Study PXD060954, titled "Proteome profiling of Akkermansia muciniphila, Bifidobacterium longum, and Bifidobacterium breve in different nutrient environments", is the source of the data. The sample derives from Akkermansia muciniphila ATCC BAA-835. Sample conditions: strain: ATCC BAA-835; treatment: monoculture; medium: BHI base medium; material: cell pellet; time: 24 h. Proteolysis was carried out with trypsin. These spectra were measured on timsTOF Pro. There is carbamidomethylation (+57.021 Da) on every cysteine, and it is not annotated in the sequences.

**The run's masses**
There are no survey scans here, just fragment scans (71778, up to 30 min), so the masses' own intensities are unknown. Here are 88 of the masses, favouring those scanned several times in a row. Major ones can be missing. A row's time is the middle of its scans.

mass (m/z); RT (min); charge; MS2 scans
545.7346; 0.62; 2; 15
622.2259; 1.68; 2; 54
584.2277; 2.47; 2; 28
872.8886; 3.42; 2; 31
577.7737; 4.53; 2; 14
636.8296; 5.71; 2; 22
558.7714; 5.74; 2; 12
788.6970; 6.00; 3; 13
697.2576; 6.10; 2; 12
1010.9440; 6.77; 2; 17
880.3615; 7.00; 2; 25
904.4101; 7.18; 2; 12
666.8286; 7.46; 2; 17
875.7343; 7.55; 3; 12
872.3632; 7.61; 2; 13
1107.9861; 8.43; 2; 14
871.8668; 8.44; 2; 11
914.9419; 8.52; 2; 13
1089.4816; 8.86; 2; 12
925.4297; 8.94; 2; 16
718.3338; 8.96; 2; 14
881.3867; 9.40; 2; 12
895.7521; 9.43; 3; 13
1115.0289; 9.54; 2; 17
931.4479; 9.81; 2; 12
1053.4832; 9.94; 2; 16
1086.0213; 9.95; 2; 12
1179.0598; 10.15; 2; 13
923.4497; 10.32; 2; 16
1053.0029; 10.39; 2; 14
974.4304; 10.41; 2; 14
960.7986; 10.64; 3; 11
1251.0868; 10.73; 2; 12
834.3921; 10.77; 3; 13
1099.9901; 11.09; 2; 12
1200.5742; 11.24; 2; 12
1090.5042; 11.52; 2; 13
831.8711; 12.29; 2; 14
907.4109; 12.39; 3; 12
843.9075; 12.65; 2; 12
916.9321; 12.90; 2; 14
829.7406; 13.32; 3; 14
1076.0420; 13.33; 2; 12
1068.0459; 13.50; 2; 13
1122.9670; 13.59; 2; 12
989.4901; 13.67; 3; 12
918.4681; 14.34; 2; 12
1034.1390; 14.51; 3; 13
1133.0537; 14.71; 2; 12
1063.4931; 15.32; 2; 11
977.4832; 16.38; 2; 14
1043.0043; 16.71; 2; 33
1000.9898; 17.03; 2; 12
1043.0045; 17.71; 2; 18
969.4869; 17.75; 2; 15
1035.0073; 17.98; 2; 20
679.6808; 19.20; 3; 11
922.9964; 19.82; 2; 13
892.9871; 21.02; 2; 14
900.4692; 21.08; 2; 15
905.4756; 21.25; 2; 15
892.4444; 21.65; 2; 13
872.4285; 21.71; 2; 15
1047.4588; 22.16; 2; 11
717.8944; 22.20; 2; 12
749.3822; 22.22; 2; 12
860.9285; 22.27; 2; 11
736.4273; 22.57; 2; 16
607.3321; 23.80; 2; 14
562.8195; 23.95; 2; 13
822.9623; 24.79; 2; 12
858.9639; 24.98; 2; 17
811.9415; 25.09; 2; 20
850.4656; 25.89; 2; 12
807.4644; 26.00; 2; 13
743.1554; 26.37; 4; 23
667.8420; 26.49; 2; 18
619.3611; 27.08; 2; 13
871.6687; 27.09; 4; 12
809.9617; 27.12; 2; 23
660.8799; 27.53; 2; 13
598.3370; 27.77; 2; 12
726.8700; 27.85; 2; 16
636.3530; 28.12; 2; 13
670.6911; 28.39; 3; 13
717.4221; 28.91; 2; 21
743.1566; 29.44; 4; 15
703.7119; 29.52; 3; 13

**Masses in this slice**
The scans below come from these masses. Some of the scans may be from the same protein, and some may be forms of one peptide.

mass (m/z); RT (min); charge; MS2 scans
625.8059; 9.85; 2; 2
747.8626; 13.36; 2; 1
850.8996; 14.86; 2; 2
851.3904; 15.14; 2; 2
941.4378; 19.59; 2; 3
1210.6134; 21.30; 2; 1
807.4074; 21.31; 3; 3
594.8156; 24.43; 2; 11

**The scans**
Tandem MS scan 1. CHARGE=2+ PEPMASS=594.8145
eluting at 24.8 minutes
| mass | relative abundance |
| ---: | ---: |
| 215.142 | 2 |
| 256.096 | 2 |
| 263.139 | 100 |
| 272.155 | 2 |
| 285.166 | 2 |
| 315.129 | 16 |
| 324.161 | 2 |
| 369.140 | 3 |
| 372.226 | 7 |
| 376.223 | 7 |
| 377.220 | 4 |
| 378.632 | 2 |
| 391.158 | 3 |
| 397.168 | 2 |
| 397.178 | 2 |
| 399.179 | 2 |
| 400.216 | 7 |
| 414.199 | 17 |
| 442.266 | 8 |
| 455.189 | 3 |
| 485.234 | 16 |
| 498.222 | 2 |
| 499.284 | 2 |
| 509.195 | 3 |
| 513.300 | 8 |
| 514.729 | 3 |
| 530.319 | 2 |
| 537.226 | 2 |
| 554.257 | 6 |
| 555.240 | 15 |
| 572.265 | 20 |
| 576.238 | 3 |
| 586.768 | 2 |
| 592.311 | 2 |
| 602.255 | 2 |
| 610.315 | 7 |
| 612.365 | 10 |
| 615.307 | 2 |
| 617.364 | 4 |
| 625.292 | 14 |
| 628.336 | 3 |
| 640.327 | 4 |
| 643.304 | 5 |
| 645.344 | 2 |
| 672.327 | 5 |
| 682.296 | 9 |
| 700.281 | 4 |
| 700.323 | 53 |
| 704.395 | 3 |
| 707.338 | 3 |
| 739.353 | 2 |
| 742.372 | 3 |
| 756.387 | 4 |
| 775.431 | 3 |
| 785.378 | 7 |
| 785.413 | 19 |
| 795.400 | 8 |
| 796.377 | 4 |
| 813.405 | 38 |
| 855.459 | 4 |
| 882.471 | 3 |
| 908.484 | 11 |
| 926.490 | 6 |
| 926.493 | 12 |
Fragment annotation: y2 +PF (263.139), y3 +L (376.223), y6 +AGI (617.364), y7 +S (704.395), y8 +A (775.431), b3 +NAE (315.129), b4 +V (414.199), b5 +A (485.234), b6 +S (572.265), b7 +A (643.304), b8 +G (700.323), b9 +I (813.405), b10 +L (926.493), b4-NH3 (397.168), b6-H2O (554.257), b6-NH3 (555.240), b7-H2O (625.292), b9-H2O (795.400), b9-NH3 (796.377), b10-H2O (908.484), a7 (615.307), a8 (672.327), a9 (785.413)
Best candidate: NAEVASAGILPF
Confidence: 99%
Other candidates: nothing close

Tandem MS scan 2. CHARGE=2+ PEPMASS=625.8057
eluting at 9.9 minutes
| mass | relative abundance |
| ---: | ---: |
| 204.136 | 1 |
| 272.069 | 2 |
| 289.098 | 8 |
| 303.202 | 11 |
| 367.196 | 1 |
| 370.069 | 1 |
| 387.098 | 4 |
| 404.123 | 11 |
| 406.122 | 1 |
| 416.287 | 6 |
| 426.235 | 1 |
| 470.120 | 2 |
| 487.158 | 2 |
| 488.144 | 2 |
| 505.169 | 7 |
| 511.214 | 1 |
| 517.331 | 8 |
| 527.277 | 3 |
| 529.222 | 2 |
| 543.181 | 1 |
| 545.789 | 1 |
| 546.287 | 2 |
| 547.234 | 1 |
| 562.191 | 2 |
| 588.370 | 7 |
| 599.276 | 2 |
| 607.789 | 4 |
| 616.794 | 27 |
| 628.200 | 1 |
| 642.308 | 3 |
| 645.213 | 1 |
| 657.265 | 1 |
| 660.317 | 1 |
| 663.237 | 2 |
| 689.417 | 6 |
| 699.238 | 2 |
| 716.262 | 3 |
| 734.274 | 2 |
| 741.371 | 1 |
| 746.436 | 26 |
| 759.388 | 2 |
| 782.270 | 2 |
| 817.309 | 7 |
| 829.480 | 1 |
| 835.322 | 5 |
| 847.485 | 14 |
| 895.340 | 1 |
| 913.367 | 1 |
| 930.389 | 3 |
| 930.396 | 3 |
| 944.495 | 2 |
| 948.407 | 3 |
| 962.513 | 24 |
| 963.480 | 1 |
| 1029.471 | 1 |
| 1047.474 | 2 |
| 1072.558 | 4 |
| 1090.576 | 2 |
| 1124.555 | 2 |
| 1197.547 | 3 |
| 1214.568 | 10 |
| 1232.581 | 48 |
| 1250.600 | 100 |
Fragment annotation: y2 +GK (204.136), y3 +V (303.202), y4 +I (416.287), y5 +T (517.331), y6 +A (588.370), y7 +T (689.417), y8 +G (746.436), y9 +T (847.485), y10 +D (962.513), y11 +Q (1090.576), y11(2+) (545.789), b2 +CQ (289.098), b3 +D (404.123), b4 +T (505.169), b5 +G (562.191), b6 +T (663.237), b7 +A (734.274), b8 +T (835.322), b9 +I (948.407), b10 +V (1047.474), y9-H2O (829.480), y10-H2O (944.495), y11-H2O (1072.558), b2-NH3 (272.069), b3-NH3 (387.098), b4-H2O (487.158), b4-NH3 (488.144), b7-H2O (716.262), b8-H2O (817.309), b9-H2O (930.396), b10-H2O (1029.471), precursor-H2O(2+) (616.794), precursor (1250.600), y11(2+) iso1 (546.287)
Best candidate: CQDTGTATIVGK
Confidence: 99%
Other candidates: nothing close

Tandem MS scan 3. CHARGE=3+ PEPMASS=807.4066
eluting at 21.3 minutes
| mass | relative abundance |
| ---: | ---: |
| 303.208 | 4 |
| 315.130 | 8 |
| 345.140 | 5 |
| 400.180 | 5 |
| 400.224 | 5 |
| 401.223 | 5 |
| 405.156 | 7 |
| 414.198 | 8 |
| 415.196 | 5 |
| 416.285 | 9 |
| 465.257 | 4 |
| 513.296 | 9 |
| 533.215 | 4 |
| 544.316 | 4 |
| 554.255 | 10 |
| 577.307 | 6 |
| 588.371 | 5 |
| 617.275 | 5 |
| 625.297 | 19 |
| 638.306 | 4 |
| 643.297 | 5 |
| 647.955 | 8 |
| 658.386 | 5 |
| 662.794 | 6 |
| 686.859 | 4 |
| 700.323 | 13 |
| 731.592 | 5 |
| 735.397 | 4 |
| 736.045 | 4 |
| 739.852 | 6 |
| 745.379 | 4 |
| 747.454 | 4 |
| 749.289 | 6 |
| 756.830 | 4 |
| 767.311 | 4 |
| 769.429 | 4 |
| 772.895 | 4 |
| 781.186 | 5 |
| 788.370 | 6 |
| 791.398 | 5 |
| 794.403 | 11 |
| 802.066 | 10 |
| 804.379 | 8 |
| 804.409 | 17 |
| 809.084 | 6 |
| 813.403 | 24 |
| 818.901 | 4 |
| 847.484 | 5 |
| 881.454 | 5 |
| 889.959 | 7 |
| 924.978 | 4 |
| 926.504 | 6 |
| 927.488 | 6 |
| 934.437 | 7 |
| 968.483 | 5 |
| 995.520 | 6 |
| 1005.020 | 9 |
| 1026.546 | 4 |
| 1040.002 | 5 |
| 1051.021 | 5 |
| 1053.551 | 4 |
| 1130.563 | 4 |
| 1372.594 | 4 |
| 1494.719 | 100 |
Compared with scan 2, the neutral mass is about 1169.60 Da heavier. Recurring here: that scan's y3, y4, y6 and y9.
Fragment annotation: y3 +VGK (303.208), y4 +I (416.285), y6 +AT (588.371), y9 +TGT (847.484), y14 (1494.719), y15(2+) +L (804.409), y18(2+) +AGI (924.978), y19(2+) +S (968.483), y21(2+) +VA (1053.551), b3 +NAE (315.130), b4 +V (414.198), b7 +ASA (643.297), b8 +G (700.323), b9 +I (813.403), b10 +L (926.504), b6-H2O (554.255), b7-H2O (625.297), int. QDT (345.140), int. PFC (405.156), int. PFCQ (533.215), int. PFCQDT (749.289)
Best candidate: NAEVASAGILPFCQDTGTATIVGK
Confidence: 99%
Other candidates: nothing close

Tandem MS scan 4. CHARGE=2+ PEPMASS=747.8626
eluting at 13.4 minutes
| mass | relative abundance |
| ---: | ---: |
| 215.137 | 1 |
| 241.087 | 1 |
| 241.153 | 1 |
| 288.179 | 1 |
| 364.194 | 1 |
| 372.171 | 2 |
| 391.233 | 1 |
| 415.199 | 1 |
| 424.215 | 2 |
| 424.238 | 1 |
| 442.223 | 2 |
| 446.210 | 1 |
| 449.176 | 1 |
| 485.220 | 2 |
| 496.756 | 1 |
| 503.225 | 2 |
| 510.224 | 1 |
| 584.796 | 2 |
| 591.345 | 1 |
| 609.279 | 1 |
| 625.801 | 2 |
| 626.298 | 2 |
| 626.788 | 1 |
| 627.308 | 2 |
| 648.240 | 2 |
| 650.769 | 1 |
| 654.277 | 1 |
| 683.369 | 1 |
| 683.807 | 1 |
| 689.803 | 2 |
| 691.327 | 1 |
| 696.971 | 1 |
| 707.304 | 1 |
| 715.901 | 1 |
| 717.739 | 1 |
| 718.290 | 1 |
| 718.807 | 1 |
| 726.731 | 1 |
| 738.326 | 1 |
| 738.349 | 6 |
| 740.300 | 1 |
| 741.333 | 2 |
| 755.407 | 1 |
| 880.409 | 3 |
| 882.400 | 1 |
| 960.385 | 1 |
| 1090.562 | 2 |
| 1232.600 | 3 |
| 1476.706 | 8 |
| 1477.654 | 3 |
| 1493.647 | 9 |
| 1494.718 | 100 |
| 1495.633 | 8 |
Fragment annotation: y11 (1090.562), y12(2+) +C (625.801), b5 (648.240), y12-H2O (1232.600), b9-H2O (960.385), precursor (1494.718), y12(2+) iso1 (626.298)
Best candidate: PFCQDTGTATIVGK
Confidence: 60%
Other candidates: nothing close

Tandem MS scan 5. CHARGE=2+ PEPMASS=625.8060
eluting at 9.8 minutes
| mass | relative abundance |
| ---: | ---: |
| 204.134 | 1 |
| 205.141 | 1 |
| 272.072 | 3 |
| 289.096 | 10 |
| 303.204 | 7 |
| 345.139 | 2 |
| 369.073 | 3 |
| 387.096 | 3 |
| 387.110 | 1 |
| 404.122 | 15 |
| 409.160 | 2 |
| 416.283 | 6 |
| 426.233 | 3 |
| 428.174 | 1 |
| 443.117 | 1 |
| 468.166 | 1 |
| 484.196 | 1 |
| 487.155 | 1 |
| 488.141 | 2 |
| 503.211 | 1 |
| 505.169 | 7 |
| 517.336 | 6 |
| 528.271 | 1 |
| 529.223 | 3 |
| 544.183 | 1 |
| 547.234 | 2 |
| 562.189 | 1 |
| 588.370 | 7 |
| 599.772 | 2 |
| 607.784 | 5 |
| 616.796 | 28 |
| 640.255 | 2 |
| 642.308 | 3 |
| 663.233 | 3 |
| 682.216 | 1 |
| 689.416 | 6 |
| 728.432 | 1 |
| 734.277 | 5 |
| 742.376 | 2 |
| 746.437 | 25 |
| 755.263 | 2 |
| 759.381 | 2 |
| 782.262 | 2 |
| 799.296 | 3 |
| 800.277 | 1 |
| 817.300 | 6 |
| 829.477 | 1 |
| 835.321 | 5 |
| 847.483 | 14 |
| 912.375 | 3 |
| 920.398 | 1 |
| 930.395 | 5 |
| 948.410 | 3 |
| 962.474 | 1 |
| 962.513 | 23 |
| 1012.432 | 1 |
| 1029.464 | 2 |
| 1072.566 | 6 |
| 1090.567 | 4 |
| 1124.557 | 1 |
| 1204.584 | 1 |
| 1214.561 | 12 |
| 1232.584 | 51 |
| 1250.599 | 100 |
Same precursor as scan 2 and at about the same time. Shared peaks include that scan's y4, y5, y6, y7, y8, y9, y10 and y11.
Fragment annotation: y2 +GK (204.134), y3 +V (303.204), y4 +I (416.283), y5 +T (517.336), y6 +A (588.370), y7 +T (689.416), y8 +G (746.437), y9 +T (847.483), y10 +D (962.513), y11 +Q (1090.567), b2 +CQ (289.096), b3 +D (404.122), b4 +T (505.169), b5 +G (562.189), b6 +T (663.233), b7 +A (734.277), b8 +T (835.321), b9 +I (948.410), y8-H2O (728.432), y9-H2O (829.477), y11-H2O (1072.566), b2-NH3 (272.072), b3-NH3 (387.096), b4-H2O (487.155), b4-NH3 (488.141), b5-H2O (544.183), b8-H2O (817.300), b9-H2O (930.395), b10-H2O (1029.464), precursor-H2O(2+) (616.796), precursor (1250.599), int. QDT (345.139)
Best candidate: CQDTGTATIVGK
Confidence: 99%
Other candidates: nothing close

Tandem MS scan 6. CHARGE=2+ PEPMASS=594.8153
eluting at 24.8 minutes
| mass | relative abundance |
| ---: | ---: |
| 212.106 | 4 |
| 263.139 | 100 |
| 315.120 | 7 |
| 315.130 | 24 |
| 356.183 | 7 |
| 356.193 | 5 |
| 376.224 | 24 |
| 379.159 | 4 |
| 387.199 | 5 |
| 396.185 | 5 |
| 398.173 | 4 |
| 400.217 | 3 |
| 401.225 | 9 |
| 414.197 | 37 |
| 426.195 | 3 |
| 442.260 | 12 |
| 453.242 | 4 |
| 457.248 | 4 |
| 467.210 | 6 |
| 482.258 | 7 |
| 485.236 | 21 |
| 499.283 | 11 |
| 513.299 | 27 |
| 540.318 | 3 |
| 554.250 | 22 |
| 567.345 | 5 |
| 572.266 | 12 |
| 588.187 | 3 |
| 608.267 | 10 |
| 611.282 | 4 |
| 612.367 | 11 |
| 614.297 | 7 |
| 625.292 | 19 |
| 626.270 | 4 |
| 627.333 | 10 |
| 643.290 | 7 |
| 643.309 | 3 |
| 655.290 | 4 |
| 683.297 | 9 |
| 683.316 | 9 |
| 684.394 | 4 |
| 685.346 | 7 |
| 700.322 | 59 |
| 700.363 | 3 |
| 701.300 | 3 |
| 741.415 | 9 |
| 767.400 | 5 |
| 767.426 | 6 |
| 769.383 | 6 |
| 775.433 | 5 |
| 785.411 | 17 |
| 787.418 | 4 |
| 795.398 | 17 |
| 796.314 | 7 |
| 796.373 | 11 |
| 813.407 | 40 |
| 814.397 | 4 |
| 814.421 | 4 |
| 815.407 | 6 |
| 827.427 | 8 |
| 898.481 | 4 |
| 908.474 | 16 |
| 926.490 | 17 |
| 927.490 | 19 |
The same precursor as scan 1 and at about the same time. Shared peaks include that scan's b6, b7, b8, b9, b10, y2, y3 and y8.
Fragment annotation: y2 +PF (263.139), y3 +L (376.224), y8 (775.433), b3 +NAE (315.130), b4 +V (414.197), b5 +A (485.236), b6 +S (572.266), b7 +A (643.309), b8 +G (700.322), b9 +I (813.407), b10 +L (926.490), b4-H2O (396.185), b6-H2O (554.250), b7-H2O (625.292), b7-NH3 (626.270), b8-NH3 (683.297), b9-H2O (795.398), b10-H2O (908.474), a9 (785.411), b10 iso1 (927.490)
Best candidate: NAEVASAGILPF
Confidence: 99%
Other candidates: nothing close

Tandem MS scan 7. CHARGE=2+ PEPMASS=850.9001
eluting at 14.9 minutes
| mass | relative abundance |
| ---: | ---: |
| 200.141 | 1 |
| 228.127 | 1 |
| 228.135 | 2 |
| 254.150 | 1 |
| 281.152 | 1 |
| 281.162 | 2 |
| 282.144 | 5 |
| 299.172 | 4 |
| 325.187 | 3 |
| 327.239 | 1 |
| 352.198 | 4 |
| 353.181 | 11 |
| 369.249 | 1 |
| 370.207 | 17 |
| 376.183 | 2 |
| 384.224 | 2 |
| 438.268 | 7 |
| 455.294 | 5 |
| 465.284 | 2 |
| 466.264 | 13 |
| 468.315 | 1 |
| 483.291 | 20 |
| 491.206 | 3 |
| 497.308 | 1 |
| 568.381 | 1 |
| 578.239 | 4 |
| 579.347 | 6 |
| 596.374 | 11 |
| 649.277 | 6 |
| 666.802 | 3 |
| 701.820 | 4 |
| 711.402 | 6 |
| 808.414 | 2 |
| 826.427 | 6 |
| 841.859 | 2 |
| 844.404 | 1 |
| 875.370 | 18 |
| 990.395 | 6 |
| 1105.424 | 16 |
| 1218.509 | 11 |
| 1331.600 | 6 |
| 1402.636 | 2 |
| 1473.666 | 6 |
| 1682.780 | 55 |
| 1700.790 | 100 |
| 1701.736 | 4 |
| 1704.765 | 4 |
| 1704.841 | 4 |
Fragment annotation: y3 +NDK (376.183), y4 +D (491.206), y5 +S (578.239), y6 +A (649.277), y8 +PE (875.370), y9 +D (990.395), y10 +D (1105.424), y11 +L (1218.509), y12 +I (1331.600), y13 +A (1402.636), y13(2+) (701.820), y14 +A (1473.666), b2 +QV (228.135), b3 +A (299.172), b4 +A (370.207), b5 +I (483.291), b6 +L (596.374), b7 +D (711.402), b8 +D (826.427), b3-H2O (281.162), b3-NH3 (282.144), b4-H2O (352.198), b4-NH3 (353.181), b5-H2O (465.284), b5-NH3 (466.264), b6-NH3 (579.347), b8-H2O (808.414), a2 (200.141), a5 (455.294), a6 (568.381), precursor (1700.790), int. AAIL (369.249)
Best candidate: QVAAILDDPEASDNDK
Confidence: 99%
Other candidates: nothing close

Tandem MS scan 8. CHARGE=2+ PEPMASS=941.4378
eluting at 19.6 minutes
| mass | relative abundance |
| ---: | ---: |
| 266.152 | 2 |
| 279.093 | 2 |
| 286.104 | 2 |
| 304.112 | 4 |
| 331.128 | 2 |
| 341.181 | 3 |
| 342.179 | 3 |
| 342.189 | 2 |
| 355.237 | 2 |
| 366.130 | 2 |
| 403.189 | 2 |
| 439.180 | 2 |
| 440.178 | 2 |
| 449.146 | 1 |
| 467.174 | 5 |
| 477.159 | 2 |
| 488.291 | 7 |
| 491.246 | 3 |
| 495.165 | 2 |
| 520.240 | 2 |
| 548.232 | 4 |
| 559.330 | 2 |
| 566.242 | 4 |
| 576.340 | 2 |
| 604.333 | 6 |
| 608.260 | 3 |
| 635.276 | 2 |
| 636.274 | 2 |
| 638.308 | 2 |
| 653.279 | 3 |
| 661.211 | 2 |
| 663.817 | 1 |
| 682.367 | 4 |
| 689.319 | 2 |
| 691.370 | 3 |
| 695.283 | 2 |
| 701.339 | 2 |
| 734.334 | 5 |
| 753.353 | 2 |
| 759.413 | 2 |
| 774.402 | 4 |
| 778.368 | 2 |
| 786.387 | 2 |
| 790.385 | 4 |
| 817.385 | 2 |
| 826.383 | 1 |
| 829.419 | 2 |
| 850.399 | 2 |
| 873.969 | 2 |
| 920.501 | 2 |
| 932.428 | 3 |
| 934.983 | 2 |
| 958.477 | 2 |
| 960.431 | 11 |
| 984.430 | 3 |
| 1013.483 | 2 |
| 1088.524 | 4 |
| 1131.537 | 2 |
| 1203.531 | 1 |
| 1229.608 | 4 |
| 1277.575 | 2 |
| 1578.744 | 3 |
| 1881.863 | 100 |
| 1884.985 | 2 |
Fragment annotation: y4 (488.291), y6 +GH (682.367), y8 +FE (958.477), y11 +VGD (1229.608), y14 +YVS (1578.744), b3 +TSD (304.112), b4 +Y (467.174), b5 +V (566.242), b6 +S (653.279), b3-H2O (286.104), b5-H2O (548.232), b7-H2O (734.334), a4 (439.180), precursor-H2O(2+) (932.428), precursor (1881.863)
Best candidate: TSDYVSVGDFEGHPMLK
Confidence: 90%
Other candidates: nothing close

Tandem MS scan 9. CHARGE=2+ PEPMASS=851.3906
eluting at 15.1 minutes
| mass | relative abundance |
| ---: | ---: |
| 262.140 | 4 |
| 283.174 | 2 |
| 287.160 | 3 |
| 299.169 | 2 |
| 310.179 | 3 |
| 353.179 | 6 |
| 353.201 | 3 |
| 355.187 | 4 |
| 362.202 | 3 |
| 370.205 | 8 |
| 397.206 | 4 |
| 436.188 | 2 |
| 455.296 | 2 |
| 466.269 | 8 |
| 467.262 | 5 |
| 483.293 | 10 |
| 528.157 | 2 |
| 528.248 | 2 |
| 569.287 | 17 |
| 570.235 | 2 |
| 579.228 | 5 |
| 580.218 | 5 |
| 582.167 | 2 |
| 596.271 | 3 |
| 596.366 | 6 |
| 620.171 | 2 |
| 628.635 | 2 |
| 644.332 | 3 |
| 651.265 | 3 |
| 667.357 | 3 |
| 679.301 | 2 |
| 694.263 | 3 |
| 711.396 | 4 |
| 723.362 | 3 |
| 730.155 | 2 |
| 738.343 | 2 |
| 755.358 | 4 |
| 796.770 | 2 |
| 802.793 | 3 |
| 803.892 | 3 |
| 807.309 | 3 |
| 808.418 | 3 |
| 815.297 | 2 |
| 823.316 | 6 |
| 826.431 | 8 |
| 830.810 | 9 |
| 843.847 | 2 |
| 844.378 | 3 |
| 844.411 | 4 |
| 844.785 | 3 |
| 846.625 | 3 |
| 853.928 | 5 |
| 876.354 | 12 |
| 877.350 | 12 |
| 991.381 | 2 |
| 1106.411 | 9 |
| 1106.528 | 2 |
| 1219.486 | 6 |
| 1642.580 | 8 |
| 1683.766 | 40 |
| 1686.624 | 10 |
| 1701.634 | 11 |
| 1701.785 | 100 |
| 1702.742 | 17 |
Compared with scan 7, this peptide measures about 0.98 Da heavier. Shared peaks include that scan's b3, b4, b5, b6, b7 and b8. Shifted by that mass: that scan's y5 to 579.228, y8 to 876.354, y9 to 991.381, y10 to 1106.411, y11 to 1219.486.
Fragment annotation: y2 +DK (262.140), y5 +SDN(deam) (579.228), y8 +PEA (876.354), y9 +D (991.381), y10 +D (1106.411), y11 +L (1219.486), b3 +QVA (299.169), b4 +A (370.205), b5 +I (483.293), b6 +L (596.366), b7 +D (711.396), b8 +D (826.431), b4-NH3 (353.179), b5-NH3 (466.269), b8-H2O (808.418), b11-NH3 (1106.528), a5 (455.296), y8 iso1 (877.350)
Best candidate: QVAAILDDPEASDN(deam)DK
Confidence: 90%
Other candidates: nothing close

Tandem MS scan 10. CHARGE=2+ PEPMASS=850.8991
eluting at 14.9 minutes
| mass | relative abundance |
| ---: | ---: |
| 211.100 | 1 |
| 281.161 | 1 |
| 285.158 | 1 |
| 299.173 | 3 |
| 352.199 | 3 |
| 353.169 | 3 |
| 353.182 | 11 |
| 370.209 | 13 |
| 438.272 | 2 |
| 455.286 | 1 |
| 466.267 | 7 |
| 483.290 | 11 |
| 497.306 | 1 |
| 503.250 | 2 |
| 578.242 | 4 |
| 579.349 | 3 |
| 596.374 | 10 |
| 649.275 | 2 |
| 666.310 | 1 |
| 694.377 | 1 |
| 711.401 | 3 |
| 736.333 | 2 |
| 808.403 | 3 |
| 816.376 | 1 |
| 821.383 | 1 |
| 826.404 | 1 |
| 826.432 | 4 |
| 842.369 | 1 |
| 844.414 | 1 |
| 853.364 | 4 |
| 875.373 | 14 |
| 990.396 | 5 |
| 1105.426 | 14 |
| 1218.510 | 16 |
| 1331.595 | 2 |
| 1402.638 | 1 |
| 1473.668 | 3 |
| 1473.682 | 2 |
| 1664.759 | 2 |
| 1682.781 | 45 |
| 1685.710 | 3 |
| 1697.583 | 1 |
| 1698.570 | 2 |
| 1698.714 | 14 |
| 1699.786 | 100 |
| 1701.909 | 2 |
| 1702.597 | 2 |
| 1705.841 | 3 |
The same precursor as scan 7 and at about the same time. Recurring here: scan 7's y6, y8, y9, y10, y11, y12, y13 and y14.
Fragment annotation: y5 (578.242), y6 +A (649.275), y8 +PE (875.373), y9 +D (990.396), y10 +D (1105.426), y11 +L (1218.510), y12 +I (1331.595), y12(2+) (666.310), y13 +A (1402.638), y14 +A (1473.668), b3 +QVA (299.173), b4 +A (370.209), b5 +I (483.290), b6 +L (596.374), b7 +D (711.401), b8 +D (826.432), b3-H2O (281.161), b4-H2O (352.199), b4-NH3 (353.182), b5-NH3 (466.267), b6-NH3 (579.349), b7-NH3 (694.377)
Best candidate: QVAAILDDPEASDNDK
Confidence: 99%
Other candidates: nothing close

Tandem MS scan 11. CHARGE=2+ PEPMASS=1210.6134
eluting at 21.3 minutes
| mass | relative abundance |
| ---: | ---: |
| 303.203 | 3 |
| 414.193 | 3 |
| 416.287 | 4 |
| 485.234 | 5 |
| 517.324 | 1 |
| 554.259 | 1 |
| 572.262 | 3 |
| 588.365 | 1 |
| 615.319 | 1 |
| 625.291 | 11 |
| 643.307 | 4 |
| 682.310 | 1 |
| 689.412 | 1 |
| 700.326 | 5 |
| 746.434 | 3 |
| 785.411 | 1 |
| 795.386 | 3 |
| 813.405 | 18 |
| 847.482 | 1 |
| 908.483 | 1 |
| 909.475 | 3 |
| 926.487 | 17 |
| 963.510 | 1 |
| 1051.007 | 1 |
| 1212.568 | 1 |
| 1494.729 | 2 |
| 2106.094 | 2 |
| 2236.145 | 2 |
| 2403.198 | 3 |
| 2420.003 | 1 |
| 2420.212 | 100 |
The same neutral mass as scan 3, at another charge and at about the same time. Shared peaks include scan 3's b8, b9, b10, y3, y4, y6, y9 and y14.
Fragment annotation: y3 +VGK (303.203), y4 +I (416.287), y5 +T (517.324), y6 +A (588.365), y7 +T (689.412), y8 +G (746.434), y9 +T (847.482), y14 (1494.729), y21 (2106.094), b4 (414.193), b5 +A (485.234), b6 +S (572.262), b7 +A (643.307), b8 +G (700.326), b9 +I (813.405), b10 +L (926.487), b6-H2O (554.259), b7-H2O (625.291), b8-H2O (682.310), b9-H2O (795.386), b10-H2O (908.483), b10-NH3 (909.475), a9 (785.411), precursor (2420.212)
Best candidate: NAEVASAGILPFCQDTGTATIVGK
Confidence: 99%
Other candidates: nothing close

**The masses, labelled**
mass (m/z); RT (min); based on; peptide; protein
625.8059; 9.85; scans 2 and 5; CQDTGTATIVGK; Fumarate hydratase class I (B2UPS4)
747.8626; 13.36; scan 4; PFCQDTGTATIVGK (uncertain); Fumarate hydratase class I (B2UPS4), if the peptide is right
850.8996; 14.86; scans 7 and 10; QVAAILDDPEASDNDK; Fumarate hydratase class I (B2UPS4)
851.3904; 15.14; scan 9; QVAAILDDPEASDN(deam)DK; Fumarate hydratase class I (B2UPS4)
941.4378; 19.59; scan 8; TSDYVSVGDFEGHPMLK; Fumarate hydratase class I (B2UPS4)
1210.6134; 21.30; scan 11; NAEVASAGILPFCQDTGTATIVGK; Fumarate hydratase class I (B2UPS4)
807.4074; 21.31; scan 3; NAEVASAGILPFCQDTGTATIVGK; Fumarate hydratase class I (B2UPS4)
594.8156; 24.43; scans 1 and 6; NAEVASAGILPF; Fumarate hydratase class I (B2UPS4)

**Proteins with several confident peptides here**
- Scans 1, 2, 3, 5, 6, 7, 8, 9, 10 and 11: 5 peptides of Fumarate hydratase class I (Amuc_2144, B2UPS4). These scans cover residues 25-41, 69-84 and 93-116 of its 548 residues. Scan 4 may belong here too.